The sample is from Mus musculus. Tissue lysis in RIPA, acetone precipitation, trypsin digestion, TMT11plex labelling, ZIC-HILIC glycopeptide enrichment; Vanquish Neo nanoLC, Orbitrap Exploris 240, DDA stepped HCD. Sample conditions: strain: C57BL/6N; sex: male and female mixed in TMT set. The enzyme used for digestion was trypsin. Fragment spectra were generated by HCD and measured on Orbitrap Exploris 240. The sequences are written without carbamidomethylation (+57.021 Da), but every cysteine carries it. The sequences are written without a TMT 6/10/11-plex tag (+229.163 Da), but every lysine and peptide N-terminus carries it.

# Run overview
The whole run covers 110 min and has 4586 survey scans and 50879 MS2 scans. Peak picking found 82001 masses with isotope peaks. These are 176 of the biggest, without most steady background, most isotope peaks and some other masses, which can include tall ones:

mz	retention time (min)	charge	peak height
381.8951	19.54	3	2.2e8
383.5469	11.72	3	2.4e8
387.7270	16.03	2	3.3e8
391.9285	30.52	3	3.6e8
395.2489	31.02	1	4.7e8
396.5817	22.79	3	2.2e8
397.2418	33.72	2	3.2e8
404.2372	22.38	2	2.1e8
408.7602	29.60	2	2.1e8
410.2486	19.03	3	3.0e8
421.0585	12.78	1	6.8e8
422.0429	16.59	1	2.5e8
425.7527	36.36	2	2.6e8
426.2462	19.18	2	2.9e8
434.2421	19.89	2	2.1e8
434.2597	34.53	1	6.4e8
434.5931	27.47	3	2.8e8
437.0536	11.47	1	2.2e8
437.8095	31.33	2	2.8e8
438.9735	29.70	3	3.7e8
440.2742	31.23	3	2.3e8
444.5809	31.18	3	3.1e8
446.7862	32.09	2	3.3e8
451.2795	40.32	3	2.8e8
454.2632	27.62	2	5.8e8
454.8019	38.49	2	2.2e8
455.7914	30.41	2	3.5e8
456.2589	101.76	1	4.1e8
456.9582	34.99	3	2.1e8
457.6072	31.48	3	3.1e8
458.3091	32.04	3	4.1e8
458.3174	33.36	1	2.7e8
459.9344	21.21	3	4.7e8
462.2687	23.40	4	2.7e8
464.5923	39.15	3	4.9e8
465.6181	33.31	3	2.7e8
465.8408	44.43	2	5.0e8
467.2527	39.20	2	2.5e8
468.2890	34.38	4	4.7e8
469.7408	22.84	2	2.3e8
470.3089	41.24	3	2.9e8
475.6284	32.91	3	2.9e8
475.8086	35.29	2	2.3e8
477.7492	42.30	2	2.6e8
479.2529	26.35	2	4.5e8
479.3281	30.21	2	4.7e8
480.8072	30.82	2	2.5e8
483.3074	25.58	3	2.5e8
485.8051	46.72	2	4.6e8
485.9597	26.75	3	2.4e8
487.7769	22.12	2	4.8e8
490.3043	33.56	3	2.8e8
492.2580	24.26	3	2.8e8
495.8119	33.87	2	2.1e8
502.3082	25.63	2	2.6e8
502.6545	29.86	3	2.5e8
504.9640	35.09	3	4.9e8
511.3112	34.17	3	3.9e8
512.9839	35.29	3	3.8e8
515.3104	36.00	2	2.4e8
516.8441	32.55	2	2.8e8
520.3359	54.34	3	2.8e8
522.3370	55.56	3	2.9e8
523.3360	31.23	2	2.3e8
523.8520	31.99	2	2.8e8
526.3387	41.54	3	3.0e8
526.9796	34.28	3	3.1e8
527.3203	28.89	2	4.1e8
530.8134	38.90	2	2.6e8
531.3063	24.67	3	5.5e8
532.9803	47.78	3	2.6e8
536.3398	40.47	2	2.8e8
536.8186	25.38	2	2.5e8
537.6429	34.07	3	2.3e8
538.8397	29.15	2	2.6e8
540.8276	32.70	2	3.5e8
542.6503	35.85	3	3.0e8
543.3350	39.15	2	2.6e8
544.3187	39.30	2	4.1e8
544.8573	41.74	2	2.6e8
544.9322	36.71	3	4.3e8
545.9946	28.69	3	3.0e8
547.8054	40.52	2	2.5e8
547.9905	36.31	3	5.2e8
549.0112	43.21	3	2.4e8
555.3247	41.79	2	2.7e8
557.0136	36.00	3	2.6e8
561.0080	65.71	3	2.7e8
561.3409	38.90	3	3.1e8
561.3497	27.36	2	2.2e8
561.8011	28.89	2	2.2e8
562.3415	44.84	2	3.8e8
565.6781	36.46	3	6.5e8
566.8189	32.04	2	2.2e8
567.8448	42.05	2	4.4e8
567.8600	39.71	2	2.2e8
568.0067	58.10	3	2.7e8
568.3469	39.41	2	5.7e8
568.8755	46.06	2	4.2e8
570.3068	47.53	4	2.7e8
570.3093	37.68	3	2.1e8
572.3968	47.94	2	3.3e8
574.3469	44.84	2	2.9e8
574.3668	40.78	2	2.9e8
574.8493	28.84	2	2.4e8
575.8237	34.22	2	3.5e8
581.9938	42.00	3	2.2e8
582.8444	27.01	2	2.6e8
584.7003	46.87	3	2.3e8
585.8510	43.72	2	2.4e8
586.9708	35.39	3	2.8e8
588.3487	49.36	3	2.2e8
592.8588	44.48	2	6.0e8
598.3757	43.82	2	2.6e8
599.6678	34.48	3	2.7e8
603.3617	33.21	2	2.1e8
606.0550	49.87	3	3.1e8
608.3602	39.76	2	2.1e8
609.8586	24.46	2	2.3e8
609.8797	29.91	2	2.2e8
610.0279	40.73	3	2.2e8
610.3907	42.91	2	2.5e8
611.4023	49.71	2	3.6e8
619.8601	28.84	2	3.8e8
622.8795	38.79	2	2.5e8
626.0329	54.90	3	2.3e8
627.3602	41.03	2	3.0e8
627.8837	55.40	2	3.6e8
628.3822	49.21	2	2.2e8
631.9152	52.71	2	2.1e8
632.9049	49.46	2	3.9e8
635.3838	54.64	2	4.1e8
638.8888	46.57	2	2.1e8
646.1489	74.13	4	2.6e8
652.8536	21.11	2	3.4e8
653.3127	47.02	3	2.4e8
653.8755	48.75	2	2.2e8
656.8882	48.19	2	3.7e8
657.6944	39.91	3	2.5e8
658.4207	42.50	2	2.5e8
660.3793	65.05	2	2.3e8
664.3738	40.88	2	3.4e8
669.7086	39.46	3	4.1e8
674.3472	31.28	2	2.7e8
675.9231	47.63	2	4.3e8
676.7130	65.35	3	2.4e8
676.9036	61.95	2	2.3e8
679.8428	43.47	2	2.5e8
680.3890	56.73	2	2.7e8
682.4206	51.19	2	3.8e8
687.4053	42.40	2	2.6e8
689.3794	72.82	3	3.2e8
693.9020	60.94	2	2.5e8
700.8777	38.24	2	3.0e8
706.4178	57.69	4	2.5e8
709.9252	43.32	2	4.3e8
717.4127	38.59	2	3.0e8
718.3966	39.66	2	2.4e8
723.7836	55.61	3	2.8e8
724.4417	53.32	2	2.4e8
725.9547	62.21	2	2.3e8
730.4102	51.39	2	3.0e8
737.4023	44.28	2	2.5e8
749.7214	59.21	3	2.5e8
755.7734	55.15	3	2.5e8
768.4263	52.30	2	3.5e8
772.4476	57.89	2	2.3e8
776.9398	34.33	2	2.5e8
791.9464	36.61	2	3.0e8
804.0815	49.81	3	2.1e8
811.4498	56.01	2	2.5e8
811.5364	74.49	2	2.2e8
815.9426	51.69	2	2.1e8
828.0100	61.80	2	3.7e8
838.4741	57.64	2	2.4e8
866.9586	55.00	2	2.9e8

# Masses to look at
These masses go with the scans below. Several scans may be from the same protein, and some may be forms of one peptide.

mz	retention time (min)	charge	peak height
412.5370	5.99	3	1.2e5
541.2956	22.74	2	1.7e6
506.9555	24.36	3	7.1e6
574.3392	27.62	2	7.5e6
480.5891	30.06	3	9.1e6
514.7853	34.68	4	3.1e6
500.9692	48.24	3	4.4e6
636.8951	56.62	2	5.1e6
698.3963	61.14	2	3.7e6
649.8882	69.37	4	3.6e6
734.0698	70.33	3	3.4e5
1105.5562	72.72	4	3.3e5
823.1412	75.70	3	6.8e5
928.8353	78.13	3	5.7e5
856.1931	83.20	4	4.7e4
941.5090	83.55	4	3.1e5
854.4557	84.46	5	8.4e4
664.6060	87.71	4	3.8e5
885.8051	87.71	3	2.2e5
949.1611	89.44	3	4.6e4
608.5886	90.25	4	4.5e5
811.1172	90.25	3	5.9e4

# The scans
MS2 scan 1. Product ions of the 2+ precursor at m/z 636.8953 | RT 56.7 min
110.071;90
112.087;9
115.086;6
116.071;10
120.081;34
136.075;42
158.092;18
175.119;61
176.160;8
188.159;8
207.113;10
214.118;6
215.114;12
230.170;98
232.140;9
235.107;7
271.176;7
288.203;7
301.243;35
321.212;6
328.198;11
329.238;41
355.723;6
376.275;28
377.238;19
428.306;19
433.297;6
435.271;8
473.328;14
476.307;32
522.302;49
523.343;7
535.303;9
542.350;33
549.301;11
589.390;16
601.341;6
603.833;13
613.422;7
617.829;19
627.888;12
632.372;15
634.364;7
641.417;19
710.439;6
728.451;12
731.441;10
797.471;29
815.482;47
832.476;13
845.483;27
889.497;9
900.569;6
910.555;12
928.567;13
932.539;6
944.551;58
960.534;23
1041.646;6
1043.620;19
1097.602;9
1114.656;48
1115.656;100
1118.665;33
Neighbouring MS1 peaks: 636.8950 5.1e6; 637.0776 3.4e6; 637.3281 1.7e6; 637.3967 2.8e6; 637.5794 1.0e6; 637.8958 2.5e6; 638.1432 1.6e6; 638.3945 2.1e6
Labelled peaks: y1 175.119, y2 232.140, y6 632.372, y7 731.441, y8 845.483, y9 944.551, b1 329.238, b2 428.306, b3 542.350, b4 641.417, b5 728.451, b6 815.482, b7 928.567, b8 1041.646, y1-NH3 158.092, y2-NH3 215.114, y3-NH3 328.198, b5-H2O 710.439, b6-H2O 797.471, b7-H2O 910.555, a1 301.243, a4 613.422, a7 900.569, parent-H2O²⁺ 627.888, imm. R-NH3 112.087, whole tag 230.170
Possible identities: {"VVNVSSILGR": 0.99}
Source protein: Cis-retinol/3alpha hydroxysterol short-chain dehydrogenase-like protein (Rdh16f2, Q8K3M1)
Likely interfering peptide: FVLQDGAHHMVDSNEISFIR [z=4] - y2 288.203, y3 435.271, b2 476.307, y4 522.302, b3 589.390, b5 832.476, b6 889.497, b7 960.534

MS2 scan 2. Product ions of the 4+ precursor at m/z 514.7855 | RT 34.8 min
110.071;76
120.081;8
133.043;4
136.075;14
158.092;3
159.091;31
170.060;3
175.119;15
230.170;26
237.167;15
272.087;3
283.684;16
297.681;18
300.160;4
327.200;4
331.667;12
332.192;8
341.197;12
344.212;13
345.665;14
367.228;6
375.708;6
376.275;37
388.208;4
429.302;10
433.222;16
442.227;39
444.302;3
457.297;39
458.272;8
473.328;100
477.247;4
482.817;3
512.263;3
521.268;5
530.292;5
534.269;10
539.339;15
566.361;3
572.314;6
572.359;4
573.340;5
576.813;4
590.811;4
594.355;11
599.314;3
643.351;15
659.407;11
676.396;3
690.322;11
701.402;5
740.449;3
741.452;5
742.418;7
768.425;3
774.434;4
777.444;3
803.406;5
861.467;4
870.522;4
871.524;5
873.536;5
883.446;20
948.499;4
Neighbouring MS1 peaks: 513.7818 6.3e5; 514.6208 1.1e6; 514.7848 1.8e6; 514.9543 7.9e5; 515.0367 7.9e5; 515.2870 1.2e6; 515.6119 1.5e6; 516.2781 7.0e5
Labelled peaks: y1 376.275, y2 539.339, y3 676.396, y4 777.444, b2 444.302, b3 573.340, b4 701.402, b6²⁺ 477.247, b7²⁺ 534.269, b8²⁺ 590.811, internal NIV 327.200, internal DNIV 442.227, imm. H 110.071, imm. Y 136.075, whole tag 230.170
Possible identities: {"TLEQHDNIVTHYK": 0.99}
Source protein: General vesicular transport factor p115 (Uso1, Q9Z1Z0)

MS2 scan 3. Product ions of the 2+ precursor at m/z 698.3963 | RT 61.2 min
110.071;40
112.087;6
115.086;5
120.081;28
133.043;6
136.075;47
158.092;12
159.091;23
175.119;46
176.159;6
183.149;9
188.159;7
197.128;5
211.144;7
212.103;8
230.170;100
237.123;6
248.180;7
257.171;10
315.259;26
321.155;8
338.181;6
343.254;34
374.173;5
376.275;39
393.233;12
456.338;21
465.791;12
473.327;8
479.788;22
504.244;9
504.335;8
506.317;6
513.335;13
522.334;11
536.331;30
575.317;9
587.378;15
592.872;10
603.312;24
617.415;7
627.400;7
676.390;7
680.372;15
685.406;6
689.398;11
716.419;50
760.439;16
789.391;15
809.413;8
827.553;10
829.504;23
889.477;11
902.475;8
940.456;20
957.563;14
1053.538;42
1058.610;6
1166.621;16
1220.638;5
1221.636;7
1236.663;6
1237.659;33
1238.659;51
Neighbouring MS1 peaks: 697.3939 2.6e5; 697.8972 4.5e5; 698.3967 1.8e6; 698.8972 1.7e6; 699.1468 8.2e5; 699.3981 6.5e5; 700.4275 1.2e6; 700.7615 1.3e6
Labelled peaks: y1 175.119, y2 338.181, y5 680.372, y6 809.413, y7 940.456, y8 1053.538, b1 343.254, b2 456.338, b3 587.378, b4 716.419, b5 829.504, b6 957.563, b7 1058.610, y1-NH3 158.092, y2-NH3 321.155, a1 315.259, internal LME 374.173, imm. R-NH3 112.087, imm. Y 136.075, whole tag 230.170
Possible identities: {"ILMELQTYR": 0.99}
Source protein: Pyruvate dehydrogenase E1 component subunit alpha, somatic form, mitochondrial (Pdha1, P35486)

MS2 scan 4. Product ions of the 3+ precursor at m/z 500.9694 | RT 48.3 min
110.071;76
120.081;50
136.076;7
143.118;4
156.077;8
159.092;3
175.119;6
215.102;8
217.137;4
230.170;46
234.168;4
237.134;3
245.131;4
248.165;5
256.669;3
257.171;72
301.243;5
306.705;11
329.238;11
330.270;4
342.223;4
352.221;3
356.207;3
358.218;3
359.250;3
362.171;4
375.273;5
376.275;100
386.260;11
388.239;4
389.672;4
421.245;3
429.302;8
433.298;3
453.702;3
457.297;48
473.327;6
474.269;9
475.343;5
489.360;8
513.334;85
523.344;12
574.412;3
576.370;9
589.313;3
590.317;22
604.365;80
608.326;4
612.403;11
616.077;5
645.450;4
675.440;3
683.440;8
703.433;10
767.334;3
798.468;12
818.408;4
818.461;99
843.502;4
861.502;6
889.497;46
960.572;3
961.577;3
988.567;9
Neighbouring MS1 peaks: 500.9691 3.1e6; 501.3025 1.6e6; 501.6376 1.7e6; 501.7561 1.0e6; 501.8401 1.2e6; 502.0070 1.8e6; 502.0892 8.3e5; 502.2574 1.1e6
Labelled peaks: y1 376.275, y2 513.334, y2²⁺ 257.171, y3 612.403, y3²⁺ 306.705, y4 683.440, y4²⁺ 342.223, y5 798.468, b1 329.238, b2 386.260, b3 457.297, b4 604.365, b5 703.433, b6 818.461, b7 889.497, b8 988.567, y1-NH3 359.250, a1 301.243, a3 429.302, a4 576.370, a5 675.440, a7 861.502, a8 960.572, internal VD 215.102, internal VH 237.134, internal FVD 362.171, imm. H 110.071, imm. F 120.081, whole tag 230.170, a8 M+1 961.577
Possible identities: {"VGAFVDAVHK": 0.99}
Source protein: Uroporphyrinogen decarboxylase (Urod, P70697)

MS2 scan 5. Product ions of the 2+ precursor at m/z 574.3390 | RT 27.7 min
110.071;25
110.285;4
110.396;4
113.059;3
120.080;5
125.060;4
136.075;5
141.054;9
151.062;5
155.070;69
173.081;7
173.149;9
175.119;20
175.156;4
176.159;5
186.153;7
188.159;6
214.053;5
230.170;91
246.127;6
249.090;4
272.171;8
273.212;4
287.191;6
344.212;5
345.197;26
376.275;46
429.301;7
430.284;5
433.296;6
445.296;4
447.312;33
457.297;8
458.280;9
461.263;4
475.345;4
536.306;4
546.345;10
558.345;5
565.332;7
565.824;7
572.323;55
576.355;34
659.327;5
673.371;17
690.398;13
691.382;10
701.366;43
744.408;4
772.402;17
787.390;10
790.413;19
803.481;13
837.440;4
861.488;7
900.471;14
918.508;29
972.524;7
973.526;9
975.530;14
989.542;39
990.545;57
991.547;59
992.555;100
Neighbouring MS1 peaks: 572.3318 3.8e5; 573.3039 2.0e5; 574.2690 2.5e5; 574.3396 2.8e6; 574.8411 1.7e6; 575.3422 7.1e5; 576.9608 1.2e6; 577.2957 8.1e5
Labelled peaks: y1 376.275, y2 447.312, y3 576.355, y4 691.382, y6 861.488, b1 287.191, b2 344.212, b3 457.297, b4 572.323, b5 701.366, b6 772.402, y2-NH3 430.284, y3-H2O 558.345, y4-H2O 673.371, a3 429.301, a6 744.408, parent-H2O²⁺ 565.332, parent-NH3²⁺ 565.824, whole tag 230.170
Possible identities: {"GGLDEAK": 0.99}
Source protein: Tetratricopeptide repeat protein 39C (Ttc39c, Q8VE09)

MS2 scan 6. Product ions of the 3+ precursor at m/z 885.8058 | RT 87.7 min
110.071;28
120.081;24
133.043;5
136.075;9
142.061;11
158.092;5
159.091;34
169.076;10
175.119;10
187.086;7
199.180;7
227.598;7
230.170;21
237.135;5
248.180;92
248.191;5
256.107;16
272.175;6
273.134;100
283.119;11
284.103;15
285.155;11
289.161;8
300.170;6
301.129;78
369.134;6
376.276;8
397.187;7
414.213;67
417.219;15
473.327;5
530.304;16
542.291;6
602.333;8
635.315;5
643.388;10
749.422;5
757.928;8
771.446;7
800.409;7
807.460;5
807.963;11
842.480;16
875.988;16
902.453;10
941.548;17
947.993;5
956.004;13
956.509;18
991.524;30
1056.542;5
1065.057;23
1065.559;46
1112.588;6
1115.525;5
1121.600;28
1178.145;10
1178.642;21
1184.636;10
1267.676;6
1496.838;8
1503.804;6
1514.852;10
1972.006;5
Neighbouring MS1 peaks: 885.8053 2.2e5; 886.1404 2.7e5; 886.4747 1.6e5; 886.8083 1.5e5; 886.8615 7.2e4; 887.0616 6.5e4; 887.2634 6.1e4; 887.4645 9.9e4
Labelled peaks: y1 175.119, y3 289.161, y4 417.219, y5 530.304, y7 771.446, y8 842.480, y9 941.548, y11 1184.636, y1-NH3 158.092, y12-H2O 1267.676, y14-H2O 1503.804, internal ACH 369.134, imm. H 110.071, imm. F 120.081, imm. C(cam) 133.043, imm. W 159.091, whole tag 230.170
Possible identities: {"NWLLFACHVTNEVAQLIQGGR": 0.90}
Source protein: Mitochondrial pyruvate carrier 1 (Mpc1, P63030)

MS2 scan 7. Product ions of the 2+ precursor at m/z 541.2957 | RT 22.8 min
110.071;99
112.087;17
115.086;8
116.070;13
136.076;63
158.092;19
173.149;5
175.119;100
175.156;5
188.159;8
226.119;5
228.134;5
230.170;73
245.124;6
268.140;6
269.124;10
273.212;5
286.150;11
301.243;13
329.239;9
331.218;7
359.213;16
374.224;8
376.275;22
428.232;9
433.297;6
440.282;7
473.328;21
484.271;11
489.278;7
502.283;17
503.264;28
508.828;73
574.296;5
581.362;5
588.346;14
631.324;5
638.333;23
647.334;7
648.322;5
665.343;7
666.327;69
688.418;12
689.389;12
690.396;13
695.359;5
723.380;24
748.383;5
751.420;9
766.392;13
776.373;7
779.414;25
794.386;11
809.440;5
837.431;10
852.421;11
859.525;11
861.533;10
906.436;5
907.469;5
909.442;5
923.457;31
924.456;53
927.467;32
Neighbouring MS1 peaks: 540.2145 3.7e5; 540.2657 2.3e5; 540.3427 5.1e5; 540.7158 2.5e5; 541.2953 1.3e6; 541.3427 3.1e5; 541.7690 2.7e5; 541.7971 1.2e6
Labelled peaks: y1 175.119, y6 723.380, b1 359.213, b3 503.264, b4 666.327, b5 779.414, b6 907.469, y1-NH3 158.092, y2-NH3 286.150, b4-H2O 648.322, a1 331.218, a4 638.333, a5 751.420, imm. R-NH3 112.087, imm. Y 136.076, whole tag 230.170
Possible identities: {"EGSYIQR": 0.98}
Source protein: General vesicular transport factor p115 (Uso1, Q9Z1Z0)

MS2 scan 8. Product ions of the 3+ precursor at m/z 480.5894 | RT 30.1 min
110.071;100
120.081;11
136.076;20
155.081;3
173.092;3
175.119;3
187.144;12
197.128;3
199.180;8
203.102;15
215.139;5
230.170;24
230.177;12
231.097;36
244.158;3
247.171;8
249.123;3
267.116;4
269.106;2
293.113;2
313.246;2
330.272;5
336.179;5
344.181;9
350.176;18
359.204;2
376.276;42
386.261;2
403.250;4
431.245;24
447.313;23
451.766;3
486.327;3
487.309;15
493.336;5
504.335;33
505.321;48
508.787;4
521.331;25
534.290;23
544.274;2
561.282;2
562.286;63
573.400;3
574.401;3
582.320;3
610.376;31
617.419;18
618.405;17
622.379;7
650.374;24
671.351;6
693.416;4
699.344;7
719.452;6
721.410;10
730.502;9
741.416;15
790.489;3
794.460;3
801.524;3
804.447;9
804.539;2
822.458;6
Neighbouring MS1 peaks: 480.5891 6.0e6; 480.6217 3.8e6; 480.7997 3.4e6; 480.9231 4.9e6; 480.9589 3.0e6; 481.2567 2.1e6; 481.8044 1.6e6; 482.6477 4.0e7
Labelled peaks: y1 376.276, y2 447.313, y3 610.376, y4 741.416, b3 431.245, b4 562.286, b5 699.344, b5²⁺ 350.176, b4-H2O 544.274, a3 403.250, a4 534.290, a5 671.351, internal MH 269.106, imm. H 110.071, imm. Y 136.076, whole tag 230.170
Possible identities: {"GGSMHMYAK": 0.99}
Source protein: Pyruvate dehydrogenase E1 component subunit alpha, somatic form, mitochondrial (Pdha1, P35486)

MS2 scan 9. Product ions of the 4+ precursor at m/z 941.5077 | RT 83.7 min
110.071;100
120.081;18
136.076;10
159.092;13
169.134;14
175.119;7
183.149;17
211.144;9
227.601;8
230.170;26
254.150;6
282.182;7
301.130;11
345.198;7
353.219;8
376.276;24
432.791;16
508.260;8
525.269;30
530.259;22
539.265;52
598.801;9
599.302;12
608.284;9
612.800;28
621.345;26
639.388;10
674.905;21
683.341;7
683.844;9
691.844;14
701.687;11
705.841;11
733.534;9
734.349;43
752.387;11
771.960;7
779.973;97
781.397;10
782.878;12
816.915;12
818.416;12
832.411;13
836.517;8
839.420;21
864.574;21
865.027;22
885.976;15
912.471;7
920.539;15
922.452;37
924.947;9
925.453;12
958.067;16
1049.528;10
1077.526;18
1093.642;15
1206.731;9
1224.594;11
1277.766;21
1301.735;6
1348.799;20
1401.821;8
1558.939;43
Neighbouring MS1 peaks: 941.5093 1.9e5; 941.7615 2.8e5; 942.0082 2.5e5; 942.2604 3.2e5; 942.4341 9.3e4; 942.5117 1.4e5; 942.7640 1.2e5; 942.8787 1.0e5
Labelled peaks: y1 376.276, y2 733.534, y3 864.574, y3²⁺ 432.791, y5 1093.642, y6 1206.731, y7 1277.766, y7²⁺ 639.388, y8 1348.799, y8²⁺ 674.905, y10 1558.939, y10²⁺ 779.973, y11²⁺ 836.517, y12²⁺ 865.027, y13²⁺ 958.067, b1 345.198, b2 508.260, b3 621.345, b4 752.387, b5 839.420, b7 1077.526, b7²⁺ 539.265, b8 1224.594, b8²⁺ 612.800, b9²⁺ 705.841, b10²⁺ 734.349, b11²⁺ 782.878, b12²⁺ 832.411, b14²⁺ 924.947, b6-H2O 922.452, b7-H2O²⁺ 530.259, a7 1049.528, internal LP-CO 183.149, internal LP 211.144, internal GPV 254.150, internal PIA 282.182, internal NW 301.130, internal PIAA 353.219, imm. H 110.071, imm. F 120.081, imm. Y 136.076, imm. W 159.092, whole tag 230.170, b14²⁺ M+1 925.453
Possible identities: {"DYLMSTHFWGPVANWGLPIAAINDMKK": 0.99}
Source protein: Mitochondrial pyruvate carrier 1 (Mpc1, P63030)

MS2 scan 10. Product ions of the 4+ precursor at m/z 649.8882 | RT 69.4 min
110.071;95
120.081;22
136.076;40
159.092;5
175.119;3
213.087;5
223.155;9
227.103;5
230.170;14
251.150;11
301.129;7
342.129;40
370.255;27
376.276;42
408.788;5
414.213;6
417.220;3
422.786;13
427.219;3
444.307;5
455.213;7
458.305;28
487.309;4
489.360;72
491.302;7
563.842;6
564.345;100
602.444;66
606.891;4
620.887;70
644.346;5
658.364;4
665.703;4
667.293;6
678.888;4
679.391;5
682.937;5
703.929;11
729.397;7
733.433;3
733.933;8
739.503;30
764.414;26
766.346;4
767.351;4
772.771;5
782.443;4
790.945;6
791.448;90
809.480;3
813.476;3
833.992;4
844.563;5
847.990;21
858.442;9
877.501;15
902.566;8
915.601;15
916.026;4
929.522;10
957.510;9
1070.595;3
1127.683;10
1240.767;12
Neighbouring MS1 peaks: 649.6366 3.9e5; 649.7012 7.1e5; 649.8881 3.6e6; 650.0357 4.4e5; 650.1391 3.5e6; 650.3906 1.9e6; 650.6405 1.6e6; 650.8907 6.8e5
Labelled peaks: y1 376.276, y2 489.360, y3 602.444, y4 739.503, y4²⁺ 370.255, y5 902.566, y9²⁺ 678.888, b4 844.563, b4²⁺ 422.786, b5 915.601, b5²⁺ 458.305, b7 1127.683, b7²⁺ 564.345, b8 1240.767, b8²⁺ 620.887, b10²⁺ 733.933, b11²⁺ 791.448, b12²⁺ 847.990, b13²⁺ 929.522, b14³⁺ 665.703, b11-H2O²⁺ 782.443, internal PD 213.087, internal HL-CO 223.155, internal PE 227.103, internal HL 251.150, internal YH 301.129, internal PED 342.129, internal LYH 414.213, internal DLPE 455.213, internal PDLPED 667.293, imm. H 110.071, imm. Y 136.076, whole tag 230.170, y9²⁺ M+1 679.391
Possible identities: {"SKGLAPDLPEDLYHLIK": 0.99}
Source protein: Small ribosomal subunit protein uS15 (Rps13, P62301)

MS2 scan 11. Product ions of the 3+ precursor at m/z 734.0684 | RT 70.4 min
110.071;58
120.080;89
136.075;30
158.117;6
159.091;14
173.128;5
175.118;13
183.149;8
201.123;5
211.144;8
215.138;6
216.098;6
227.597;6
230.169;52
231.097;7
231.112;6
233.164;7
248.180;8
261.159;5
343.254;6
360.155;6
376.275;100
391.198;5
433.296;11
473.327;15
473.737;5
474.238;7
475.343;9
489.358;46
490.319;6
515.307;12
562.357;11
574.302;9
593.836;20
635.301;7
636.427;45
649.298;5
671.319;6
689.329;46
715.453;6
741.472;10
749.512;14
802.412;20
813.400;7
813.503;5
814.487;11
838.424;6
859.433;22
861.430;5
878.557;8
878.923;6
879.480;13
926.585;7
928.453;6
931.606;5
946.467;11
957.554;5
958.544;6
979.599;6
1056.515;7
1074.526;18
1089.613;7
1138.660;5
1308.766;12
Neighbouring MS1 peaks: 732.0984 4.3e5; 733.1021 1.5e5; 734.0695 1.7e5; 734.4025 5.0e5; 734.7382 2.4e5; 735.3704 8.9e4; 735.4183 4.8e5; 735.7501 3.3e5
Labelled peaks: y1 376.275, y2 489.358, y3 636.427, y4 749.512, y5 878.557, y6 979.599, b3 574.302, b4 689.329, b5 802.412, b6 859.433, b7 946.467, b8 1074.526, b4-H2O 671.319, b7-H2O 928.453, b8-H2O 1056.515, internal SQ 216.098, internal TE 231.097, internal IF-CO 233.164, internal IF 261.159, imm. F 120.080, whole tag 230.169
Possible identities: {"QSEDLGSQFTEIFIK": 0.99}
Source protein: General vesicular transport factor p115 (Uso1, Q9Z1Z0)

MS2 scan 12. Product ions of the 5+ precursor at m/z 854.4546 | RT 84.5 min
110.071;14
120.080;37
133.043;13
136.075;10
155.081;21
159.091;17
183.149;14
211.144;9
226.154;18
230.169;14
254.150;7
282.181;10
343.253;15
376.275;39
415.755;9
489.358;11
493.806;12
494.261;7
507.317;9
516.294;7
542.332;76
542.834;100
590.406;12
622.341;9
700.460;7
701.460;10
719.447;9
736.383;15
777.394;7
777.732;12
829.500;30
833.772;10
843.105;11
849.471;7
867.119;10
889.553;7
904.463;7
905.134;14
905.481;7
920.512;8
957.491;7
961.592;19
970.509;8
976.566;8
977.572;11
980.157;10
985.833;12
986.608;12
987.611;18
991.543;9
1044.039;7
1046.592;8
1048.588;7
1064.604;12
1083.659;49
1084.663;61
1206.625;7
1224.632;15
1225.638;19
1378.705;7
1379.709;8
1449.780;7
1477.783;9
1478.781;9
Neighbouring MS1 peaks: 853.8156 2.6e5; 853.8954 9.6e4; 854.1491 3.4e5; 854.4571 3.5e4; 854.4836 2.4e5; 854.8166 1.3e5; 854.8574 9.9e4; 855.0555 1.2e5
Labelled peaks: y1 376.275, y2 507.317, y3 622.341, y4 736.383, y5 849.471, y6 920.512, y7 991.543, b12²⁺ 970.509, b13²⁺ 1044.039, b15³⁺ 777.394, b19³⁺ 904.463, y20-H2O²⁺ 1224.632, internal GPV 254.150, internal PIA 282.181, imm. H 110.071, imm. F 120.080, imm. Y 136.075, imm. W 159.091, whole tag 230.169, b15³⁺ M+1 777.732
Possible identities: {"SKDFRDYLMSTHFWGPVANWGLPIAAINDMK": 0.90}
Source protein: Mitochondrial pyruvate carrier 1 (Mpc1, P63030)
Likely interfering peptide: IPFLEFSCPGVPPGLETLK [z=3] - y2 489.358, y3 590.406, b4 700.460, y4 719.447, b5 829.500, y6 889.553, b6 976.566, y7 986.608, y8 1083.659

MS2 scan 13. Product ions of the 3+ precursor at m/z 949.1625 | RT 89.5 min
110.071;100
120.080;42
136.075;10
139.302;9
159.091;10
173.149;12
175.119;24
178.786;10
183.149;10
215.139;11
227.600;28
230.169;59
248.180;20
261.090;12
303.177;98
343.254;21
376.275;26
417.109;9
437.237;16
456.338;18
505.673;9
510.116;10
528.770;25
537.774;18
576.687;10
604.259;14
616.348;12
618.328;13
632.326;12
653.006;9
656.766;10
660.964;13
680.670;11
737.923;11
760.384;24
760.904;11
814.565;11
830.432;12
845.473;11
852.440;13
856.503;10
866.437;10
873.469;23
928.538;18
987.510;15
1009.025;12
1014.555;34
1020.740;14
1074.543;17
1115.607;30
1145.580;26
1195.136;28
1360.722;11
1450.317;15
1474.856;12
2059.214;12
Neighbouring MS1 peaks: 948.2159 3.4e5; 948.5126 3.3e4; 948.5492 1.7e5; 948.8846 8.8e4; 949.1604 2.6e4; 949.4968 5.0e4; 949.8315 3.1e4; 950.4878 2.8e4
Labelled peaks: y1 175.119, y2 303.177, y7 830.432, y9 1014.555, y10 1115.607, b1 343.254, b3 632.326, b4 760.384, b5 873.469, b6 987.510, b7 1074.543, b8 1145.580, a5 845.473, internal LT 215.139, imm. H 110.071, imm. F 120.080, whole tag 230.169
Possible identities: {"LECQINSALTSFHTALELAVDQR": 0.99}
Source protein: Tetratricopeptide repeat protein 39C (Ttc39c, Q8VE09)

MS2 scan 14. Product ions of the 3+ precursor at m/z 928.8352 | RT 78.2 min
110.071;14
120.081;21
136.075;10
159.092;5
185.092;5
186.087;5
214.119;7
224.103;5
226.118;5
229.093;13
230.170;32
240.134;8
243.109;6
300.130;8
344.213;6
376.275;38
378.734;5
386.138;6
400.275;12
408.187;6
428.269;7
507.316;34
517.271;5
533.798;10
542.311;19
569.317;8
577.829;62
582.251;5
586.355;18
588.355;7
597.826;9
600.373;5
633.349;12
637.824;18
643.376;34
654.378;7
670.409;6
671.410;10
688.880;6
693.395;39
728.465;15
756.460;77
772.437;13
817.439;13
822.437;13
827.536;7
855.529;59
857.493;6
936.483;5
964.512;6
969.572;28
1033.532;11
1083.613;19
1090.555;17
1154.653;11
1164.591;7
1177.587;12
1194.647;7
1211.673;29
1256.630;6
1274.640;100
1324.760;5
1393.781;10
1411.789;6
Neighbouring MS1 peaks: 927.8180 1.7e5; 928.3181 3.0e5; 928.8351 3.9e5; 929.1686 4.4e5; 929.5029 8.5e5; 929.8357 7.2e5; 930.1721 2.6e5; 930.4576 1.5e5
Labelled peaks: y1 376.275, y2 507.316, y3 693.395, y4 822.437, y5 936.483, y6 1033.532, y6²⁺ 517.271, y7 1090.555, y8 1177.587, y9 1274.640, y9²⁺ 637.824, b2 400.275, b3 586.355, b4 643.376, b5 756.460, b6 855.529, b7 969.572, b8 1083.613, b9 1154.653, b10 1211.673, b11 1324.760, b12 1411.789, y9-H2O 1256.630, b10-NH3 1194.647, b12-H2O 1393.781, a5 728.465, a6 827.536, internal PS 185.092, internal NA 186.087, internal VN 214.119, internal NN 229.093, internal NAG 243.109, internal NNA 300.130, internal PSGPNE 582.251, imm. W 159.092, whole tag 230.170
Possible identities: {"GLWGLVNNAGISVPSGPNEWMK": 0.99}
Source protein: Cis-retinol/3alpha hydroxysterol short-chain dehydrogenase-like protein (Rdh16f2, Q8K3M1)

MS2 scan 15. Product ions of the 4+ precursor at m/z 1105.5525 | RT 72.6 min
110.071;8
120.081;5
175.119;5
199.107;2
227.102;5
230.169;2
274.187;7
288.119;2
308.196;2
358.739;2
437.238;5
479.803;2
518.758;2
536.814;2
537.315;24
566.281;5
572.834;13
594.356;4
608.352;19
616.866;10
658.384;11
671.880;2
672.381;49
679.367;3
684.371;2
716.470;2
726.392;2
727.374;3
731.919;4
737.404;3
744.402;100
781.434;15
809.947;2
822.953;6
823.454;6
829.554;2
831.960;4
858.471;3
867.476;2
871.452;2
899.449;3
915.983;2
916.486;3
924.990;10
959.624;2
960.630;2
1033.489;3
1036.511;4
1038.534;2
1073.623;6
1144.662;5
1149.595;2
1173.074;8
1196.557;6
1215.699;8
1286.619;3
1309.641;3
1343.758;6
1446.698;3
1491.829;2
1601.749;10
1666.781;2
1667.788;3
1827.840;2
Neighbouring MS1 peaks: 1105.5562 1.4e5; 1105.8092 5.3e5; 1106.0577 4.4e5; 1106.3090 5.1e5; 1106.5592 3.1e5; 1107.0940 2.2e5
Labelled peaks: y1 175.119, y2 274.187, y6 744.402, y9 1033.489, y10 1196.557, y11 1309.641, y12 1446.698, y14 1666.781, y20²⁺ 1173.074, b2 716.470, b2²⁺ 358.739, b3 829.554, b4²⁺ 479.803, b5 1073.623, b5²⁺ 537.315, b6 1144.662, b6²⁺ 572.834, b7 1215.699, b7²⁺ 608.352, b8 1343.758, b8²⁺ 672.381, b10²⁺ 781.434, b11²⁺ 831.960, b12²⁺ 867.476, b13²⁺ 924.990, y6-H2O 726.392, y6-NH3 727.374, b9-NH3²⁺ 737.404, b11-H2O²⁺ 822.953, b12-H2O²⁺ 858.471, b13-H2O²⁺ 915.983, internal PE-CO 199.107, internal PE 227.102, internal TAD 288.119, internal PPL 308.196, internal EPPL 437.238, internal PPLEE 566.281, internal PPLEEL 679.367, imm. H 110.071, imm. F 120.081, whole tag 230.169, b11-H2O²⁺ M+1 823.454, b13-H2O²⁺ M+1 916.486, y14 M+1 1667.788
Possible identities: {"KEIEDAAQFATADPEPPLEELGYHIYSSDPPFEVR": 0.99}
Source protein: Pyruvate dehydrogenase E1 component subunit alpha, somatic form, mitochondrial (Pdha1, P35486)

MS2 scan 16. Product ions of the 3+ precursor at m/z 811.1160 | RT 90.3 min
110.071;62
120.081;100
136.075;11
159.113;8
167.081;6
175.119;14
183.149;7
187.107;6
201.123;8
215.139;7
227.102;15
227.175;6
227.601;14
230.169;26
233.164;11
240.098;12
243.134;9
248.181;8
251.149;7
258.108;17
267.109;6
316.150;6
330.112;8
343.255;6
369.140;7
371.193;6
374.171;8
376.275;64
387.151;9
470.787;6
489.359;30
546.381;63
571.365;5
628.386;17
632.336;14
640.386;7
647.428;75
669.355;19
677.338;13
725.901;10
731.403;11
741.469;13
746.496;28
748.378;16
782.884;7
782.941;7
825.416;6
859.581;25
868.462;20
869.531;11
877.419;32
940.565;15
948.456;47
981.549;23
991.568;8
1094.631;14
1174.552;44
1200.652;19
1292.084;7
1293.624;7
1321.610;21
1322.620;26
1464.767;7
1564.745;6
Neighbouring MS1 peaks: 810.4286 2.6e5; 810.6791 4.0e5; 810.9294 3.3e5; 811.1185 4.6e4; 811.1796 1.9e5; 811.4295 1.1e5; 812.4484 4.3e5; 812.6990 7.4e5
Labelled peaks: y1 175.119, y5 632.336, y6 731.403, y7 868.462, y8 981.549, y9 1094.631, b1 343.255, b3 571.365, b4 628.386, b5 741.469, b6 869.531, b7 940.565, b9 1200.652, b10²⁺ 669.355, b11²⁺ 725.901, y3-NH3 374.171, imm. H 110.071, whole tag 230.169
Possible identities: {"LEVGIQAMEHLIHVLQTDR": 0.99}
Source protein: General vesicular transport factor p115 (Uso1, Q9Z1Z0)

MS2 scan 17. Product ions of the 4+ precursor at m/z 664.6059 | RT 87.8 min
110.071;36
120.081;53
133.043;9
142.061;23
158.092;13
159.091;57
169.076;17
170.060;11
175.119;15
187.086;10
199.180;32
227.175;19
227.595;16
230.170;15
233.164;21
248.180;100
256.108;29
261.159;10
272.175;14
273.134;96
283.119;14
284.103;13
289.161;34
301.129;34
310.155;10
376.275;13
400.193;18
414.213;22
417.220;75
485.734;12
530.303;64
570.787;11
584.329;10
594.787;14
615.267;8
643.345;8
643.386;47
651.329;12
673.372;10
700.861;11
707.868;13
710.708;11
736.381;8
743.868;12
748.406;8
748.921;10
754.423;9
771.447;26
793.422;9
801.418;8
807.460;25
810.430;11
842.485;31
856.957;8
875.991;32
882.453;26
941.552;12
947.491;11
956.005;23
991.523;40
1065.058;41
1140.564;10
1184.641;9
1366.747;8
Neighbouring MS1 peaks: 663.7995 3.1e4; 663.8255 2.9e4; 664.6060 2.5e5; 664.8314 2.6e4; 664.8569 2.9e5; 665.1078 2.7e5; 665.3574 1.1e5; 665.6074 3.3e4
The same neutral mass as scan 6, at another charge and at about the same time. The peaks in common include scan 6's y1, y3, y4, y5, y7, y8, y9 and y11.
Labelled peaks: y1 175.119, y3 289.161, y4 417.220, y5 530.303, y7 771.447, y8 842.485, y9 941.552, y11 1184.641, y12²⁺ 643.345, b10²⁺ 736.381, y1-NH3 158.092, y4-NH3 400.193, y7-NH3 754.423, y13-H2O 1366.747, imm. H 110.071, imm. F 120.081, imm. C(cam) 133.043, imm. W 159.091, whole tag 230.170
Possible identities: {"NWLLFACHVTNEVAQLIQGGR": 0.99}
Source protein: Mitochondrial pyruvate carrier 1 (Mpc1, P63030)

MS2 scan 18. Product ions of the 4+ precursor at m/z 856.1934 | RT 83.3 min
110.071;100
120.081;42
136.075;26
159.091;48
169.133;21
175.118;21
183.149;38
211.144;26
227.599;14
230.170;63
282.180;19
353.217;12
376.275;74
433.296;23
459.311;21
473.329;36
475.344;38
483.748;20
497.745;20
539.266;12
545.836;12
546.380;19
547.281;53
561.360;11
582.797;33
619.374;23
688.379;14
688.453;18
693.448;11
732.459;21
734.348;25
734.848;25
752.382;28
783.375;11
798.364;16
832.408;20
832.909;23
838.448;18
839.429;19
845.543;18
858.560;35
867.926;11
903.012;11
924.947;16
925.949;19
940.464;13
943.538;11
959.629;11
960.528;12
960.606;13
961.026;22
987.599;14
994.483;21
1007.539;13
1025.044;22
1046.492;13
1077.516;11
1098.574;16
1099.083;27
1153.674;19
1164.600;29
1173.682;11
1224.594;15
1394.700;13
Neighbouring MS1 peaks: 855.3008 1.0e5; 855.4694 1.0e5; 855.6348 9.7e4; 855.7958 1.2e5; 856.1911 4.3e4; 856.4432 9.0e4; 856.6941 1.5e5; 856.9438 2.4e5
Compared with scan 9, the neutral mass is about 341.26 Da lighter. Recurring here: that scan's b4, b7, b7²⁺, b8, b10²⁺, b12²⁺, b14²⁺ and y1. Moved by the same mass: scan 9's y8 to 1007.539 (y7 here).
Labelled peaks: y1 376.275, y7 1007.539, b4 752.382, b6 940.464, b7 1077.516, b7²⁺ 539.266, b8 1224.594, b10²⁺ 734.348, b12²⁺ 832.408, b13²⁺ 867.926, b14²⁺ 924.947, b16²⁺ 1046.492, y2-CH4SO 459.311, y4-CH4SO 688.379, y7-CH4SO 943.538, y9-CH4SO 1153.674, y19-NH3²⁺ 1164.600, internal PIA 282.180, internal PIAA 353.217, imm. H 110.071, imm. F 120.081, imm. Y 136.075, imm. W 159.091, whole tag 230.170, b10²⁺ M+1 734.848, b12²⁺ M+1 832.909
Possible identities: {"DYLMSTHFWGPVANWGLPIAAINDM[+15.9949]K": 0.90}
Source protein: Mitochondrial pyruvate carrier 1 (Mpc1, P63030)
Likely interfering peptide: YM[+15.9949]NSGPVVAMVWEGLNVVK [z=3] - y2 475.344, y4 688.453, b5 798.364, y6 858.560, y7 987.599, b7 994.483, y8 1173.682, b11 1394.700

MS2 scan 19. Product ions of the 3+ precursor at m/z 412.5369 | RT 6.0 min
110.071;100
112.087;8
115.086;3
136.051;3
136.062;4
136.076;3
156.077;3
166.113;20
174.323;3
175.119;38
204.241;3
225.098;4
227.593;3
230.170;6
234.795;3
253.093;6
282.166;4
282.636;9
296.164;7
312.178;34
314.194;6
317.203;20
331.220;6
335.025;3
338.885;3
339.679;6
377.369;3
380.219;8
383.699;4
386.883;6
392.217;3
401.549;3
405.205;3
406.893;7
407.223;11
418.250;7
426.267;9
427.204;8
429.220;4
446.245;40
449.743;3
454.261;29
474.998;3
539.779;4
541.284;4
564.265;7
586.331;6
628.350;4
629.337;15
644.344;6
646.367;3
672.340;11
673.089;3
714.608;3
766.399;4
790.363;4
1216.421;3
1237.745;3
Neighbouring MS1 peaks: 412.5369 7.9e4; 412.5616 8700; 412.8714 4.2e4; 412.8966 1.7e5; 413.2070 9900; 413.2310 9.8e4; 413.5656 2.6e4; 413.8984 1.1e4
Labelled peaks: y1 175.119, y2 312.178, y3 427.204, y4 564.265, y4²⁺ 282.636, y6 790.363, b1 317.203, b2 446.245, b4 672.340, b5²⁺ 405.205, a2 418.250, a4 644.344, internal HD-CO 225.098, internal HD 253.093, imm. H 110.071, imm. R-NH3 112.087, whole tag 230.170
Possible identities: {"SEPEHDHR": 0.99}
Source protein: Cytochrome c1, heme protein, mitochondrial (Cyc1, Q9D0M3)

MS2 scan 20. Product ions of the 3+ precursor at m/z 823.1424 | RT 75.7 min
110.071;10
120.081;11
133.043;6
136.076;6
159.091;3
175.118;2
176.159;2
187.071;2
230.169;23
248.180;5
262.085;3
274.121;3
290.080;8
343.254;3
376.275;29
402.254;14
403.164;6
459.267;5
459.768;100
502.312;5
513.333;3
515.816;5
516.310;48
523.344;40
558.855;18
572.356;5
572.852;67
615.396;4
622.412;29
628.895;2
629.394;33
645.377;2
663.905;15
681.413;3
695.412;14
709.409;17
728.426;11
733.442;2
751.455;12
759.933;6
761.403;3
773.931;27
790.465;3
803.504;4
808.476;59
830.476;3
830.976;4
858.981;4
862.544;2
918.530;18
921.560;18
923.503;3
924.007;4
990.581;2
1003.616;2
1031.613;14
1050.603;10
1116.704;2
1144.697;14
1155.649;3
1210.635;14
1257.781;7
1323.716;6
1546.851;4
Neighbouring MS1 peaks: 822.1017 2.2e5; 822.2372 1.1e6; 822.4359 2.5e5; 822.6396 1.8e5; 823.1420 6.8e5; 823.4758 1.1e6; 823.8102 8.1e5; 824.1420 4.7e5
Labelled peaks: y1 376.275, y2 523.344, y3 622.412, y4 751.455, y5 808.476, y6 921.560, y7 1050.603, y8 1210.635, y9 1323.716, b3 803.504, b3²⁺ 402.254, b4 918.530, b4²⁺ 459.768, b5 1031.613, b5²⁺ 516.310, b6 1144.697, b6²⁺ 572.852, b7 1257.781, b7²⁺ 629.394, b8²⁺ 709.409, b9 1546.851, b9²⁺ 773.931, b10²⁺ 830.476, b11²⁺ 858.981, b12²⁺ 923.503, y4-H2O 733.442, y5-H2O 790.465, a5 1003.616, a6 1116.704, internal GE 187.071, internal CE-CO 262.085, internal IC 274.121, internal CE 290.080, internal ICE 403.164, imm. F 120.081, imm. C(cam) 133.043, whole tag 230.169, b10²⁺ M+1 830.976, b12²⁺ M+1 924.007
Possible identities: {"TKDDIIICEIGEVFK": 0.99}
Source protein: Sorting and assembly machinery component 50 homolog (Samm50, Q8BGH2)

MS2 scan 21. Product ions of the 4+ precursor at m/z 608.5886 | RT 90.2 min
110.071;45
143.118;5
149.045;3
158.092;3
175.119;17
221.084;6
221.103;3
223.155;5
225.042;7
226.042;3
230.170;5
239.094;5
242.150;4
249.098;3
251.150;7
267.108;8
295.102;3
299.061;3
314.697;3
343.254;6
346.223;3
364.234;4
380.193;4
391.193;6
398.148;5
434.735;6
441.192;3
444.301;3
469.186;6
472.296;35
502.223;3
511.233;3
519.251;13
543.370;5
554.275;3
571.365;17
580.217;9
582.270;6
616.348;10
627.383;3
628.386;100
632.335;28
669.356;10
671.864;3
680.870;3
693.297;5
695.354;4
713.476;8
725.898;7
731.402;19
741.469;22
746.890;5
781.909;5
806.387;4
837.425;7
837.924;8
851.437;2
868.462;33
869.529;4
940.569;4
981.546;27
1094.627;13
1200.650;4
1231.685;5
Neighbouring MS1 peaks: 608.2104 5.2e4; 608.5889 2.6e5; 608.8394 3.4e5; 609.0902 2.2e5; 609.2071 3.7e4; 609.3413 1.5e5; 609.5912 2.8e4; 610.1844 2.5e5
The same neutral mass as scan 16, in a different charge state and at about the same time. The peaks in common include that scan's b10²⁺, b11²⁺, y1, y5, y6, y7, y8 and y9.
Labelled peaks: y1 175.119, y3 391.193, y4 519.251, y5 632.335, y6 731.402, y7 868.462, y7²⁺ 434.735, y8 981.546, y9 1094.627, y10 1231.685, y10²⁺ 616.348, y11²⁺ 680.870, y13²⁺ 781.909, b1 343.254, b2 472.296, b3 571.365, b4 628.386, b5 741.469, b6 869.529, b7 940.569, b9 1200.650, b10²⁺ 669.356, b11²⁺ 725.898, y1-NH3 158.092, y4-NH3 502.223, y7-NH3 851.437, y11-H2O²⁺ 671.864, y14-NH3²⁺ 837.425, a2 444.301, a3 543.370, a5 713.476, internal HL-CO 223.155, internal IQ 242.150, internal EH-H2O 249.098, internal HL 251.150, internal EH 267.108, internal HLI 364.234, internal EHL 380.193, internal MEH 398.148, internal AMEH 469.186, internal MEHL 511.233, imm. H 110.071, whole tag 230.170, y14-NH3²⁺ M+1 837.924
Possible identities: {"LEVGIQAMEHLIHVLQTDR": 0.99}
Source protein: General vesicular transport factor p115 (Uso1, Q9Z1Z0)

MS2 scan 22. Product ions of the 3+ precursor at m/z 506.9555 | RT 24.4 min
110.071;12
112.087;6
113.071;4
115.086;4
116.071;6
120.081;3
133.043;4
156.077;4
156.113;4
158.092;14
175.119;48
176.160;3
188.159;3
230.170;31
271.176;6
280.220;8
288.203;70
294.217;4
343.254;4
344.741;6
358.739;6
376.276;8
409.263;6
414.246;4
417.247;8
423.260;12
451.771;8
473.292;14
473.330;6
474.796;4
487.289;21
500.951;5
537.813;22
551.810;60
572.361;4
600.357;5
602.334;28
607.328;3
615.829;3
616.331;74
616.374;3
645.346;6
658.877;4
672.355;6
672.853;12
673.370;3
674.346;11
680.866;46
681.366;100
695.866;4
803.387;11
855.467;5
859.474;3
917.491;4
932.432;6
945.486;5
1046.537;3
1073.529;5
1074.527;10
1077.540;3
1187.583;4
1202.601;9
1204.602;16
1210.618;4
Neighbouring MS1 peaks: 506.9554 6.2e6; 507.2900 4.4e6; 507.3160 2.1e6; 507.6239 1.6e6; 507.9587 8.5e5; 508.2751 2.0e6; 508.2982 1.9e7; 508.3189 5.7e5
Labelled peaks: y1 175.119, y2 288.203, y3 417.247, y6 674.346, y7 803.387, y8 932.432, b1²⁺ 294.217, b2²⁺ 358.739, b3²⁺ 423.260, b4²⁺ 451.771, b5²⁺ 487.289, b6²⁺ 551.810, b7²⁺ 616.331, y1-NH3 158.092, y2-NH3 271.176, b7-H2O²⁺ 607.328, parent-H2O³⁺ 500.951, imm. R-NH3 112.087, whole tag 230.170
Possible identities: {"KEEGAEELR": 0.99}
Source protein: Cis-retinol/3alpha hydroxysterol short-chain dehydrogenase-like protein (Rdh16f2, Q8K3M1)

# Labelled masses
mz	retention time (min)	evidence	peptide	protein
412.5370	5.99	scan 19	SEPEHDHR	Cyc1
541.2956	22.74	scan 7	EGSYIQR	Uso1
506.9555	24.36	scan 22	KEEGAEELR	Rdh16f2
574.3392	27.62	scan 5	GGLDEAK	Ttc39c
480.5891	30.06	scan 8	GGSMHMYAK	Pdha1
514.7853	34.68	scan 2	TLEQHDNIVTHYK	Uso1
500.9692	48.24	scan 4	VGAFVDAVHK	Urod
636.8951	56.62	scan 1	VVNVSSILGR	Rdh16f2
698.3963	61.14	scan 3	ILMELQTYR	Pdha1
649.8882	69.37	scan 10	SKGLAPDLPEDLYHLIK	Rps13
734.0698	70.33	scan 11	QSEDLGSQFTEIFIK	Uso1
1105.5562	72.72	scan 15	KEIEDAAQFATADPEPPLEELGYHIYSSDPPFEVR	Pdha1
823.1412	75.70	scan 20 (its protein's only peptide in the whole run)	TKDDIIICEIGEVFK	Samm50 (rests on one peptide)
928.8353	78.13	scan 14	GLWGLVNNAGISVPSGPNEWMK	Rdh16f2
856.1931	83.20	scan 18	DYLMSTHFWGPVANWGLPIAAINDM[+15.9949]K	Mpc1
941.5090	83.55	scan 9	DYLMSTHFWGPVANWGLPIAAINDMKK	Mpc1
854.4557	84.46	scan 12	SKDFRDYLMSTHFWGPVANWGLPIAAINDMK	Mpc1
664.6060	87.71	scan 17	NWLLFACHVTNEVAQLIQGGR	Mpc1
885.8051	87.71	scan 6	NWLLFACHVTNEVAQLIQGGR	Mpc1
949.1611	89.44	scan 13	LECQINSALTSFHTALELAVDQR	Ttc39c
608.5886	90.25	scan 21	LEVGIQAMEHLIHVLQTDR	Uso1
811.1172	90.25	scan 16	LEVGIQAMEHLIHVLQTDR	Uso1

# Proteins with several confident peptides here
- Scans 1, 14 and 22: 3 peptides of Cis-retinol/3alpha hydroxysterol short-chain dehydrogenase-like protein (Rdh16f2, Q8K3M1). These scans cover residues 62-70, 105-126 and 159-168 of its 318 residues.
- Scans 2, 7, 11, 16 and 21: 4 peptides of General vesicular transport factor p115 (Uso1, Q9Z1Z0). These scans cover residues 55-73, 105-119, 252-258 and 644-656 of its 959 residues.
- Scans 3, 8 and 15: 3 peptides of Pyruvate dehydrogenase E1 component subunit alpha, somatic form, mitochondrial (Pdha1, P35486). These scans cover residues 150-158, 280-288 and 344-378 of its 390 residues.
- Scans 5 and 13: 2 peptides of Tetratricopeptide repeat protein 39C (Ttc39c, Q8VE09). These scans cover residues 292-298 and 324-346 of its 580 residues.
- Scans 6, 9, 12, 17 and 18: 4 peptides of Mitochondrial pyruvate carrier 1 (Mpc1, P63030). These scans cover residues 15-46 and 77-97 of its 109 residues.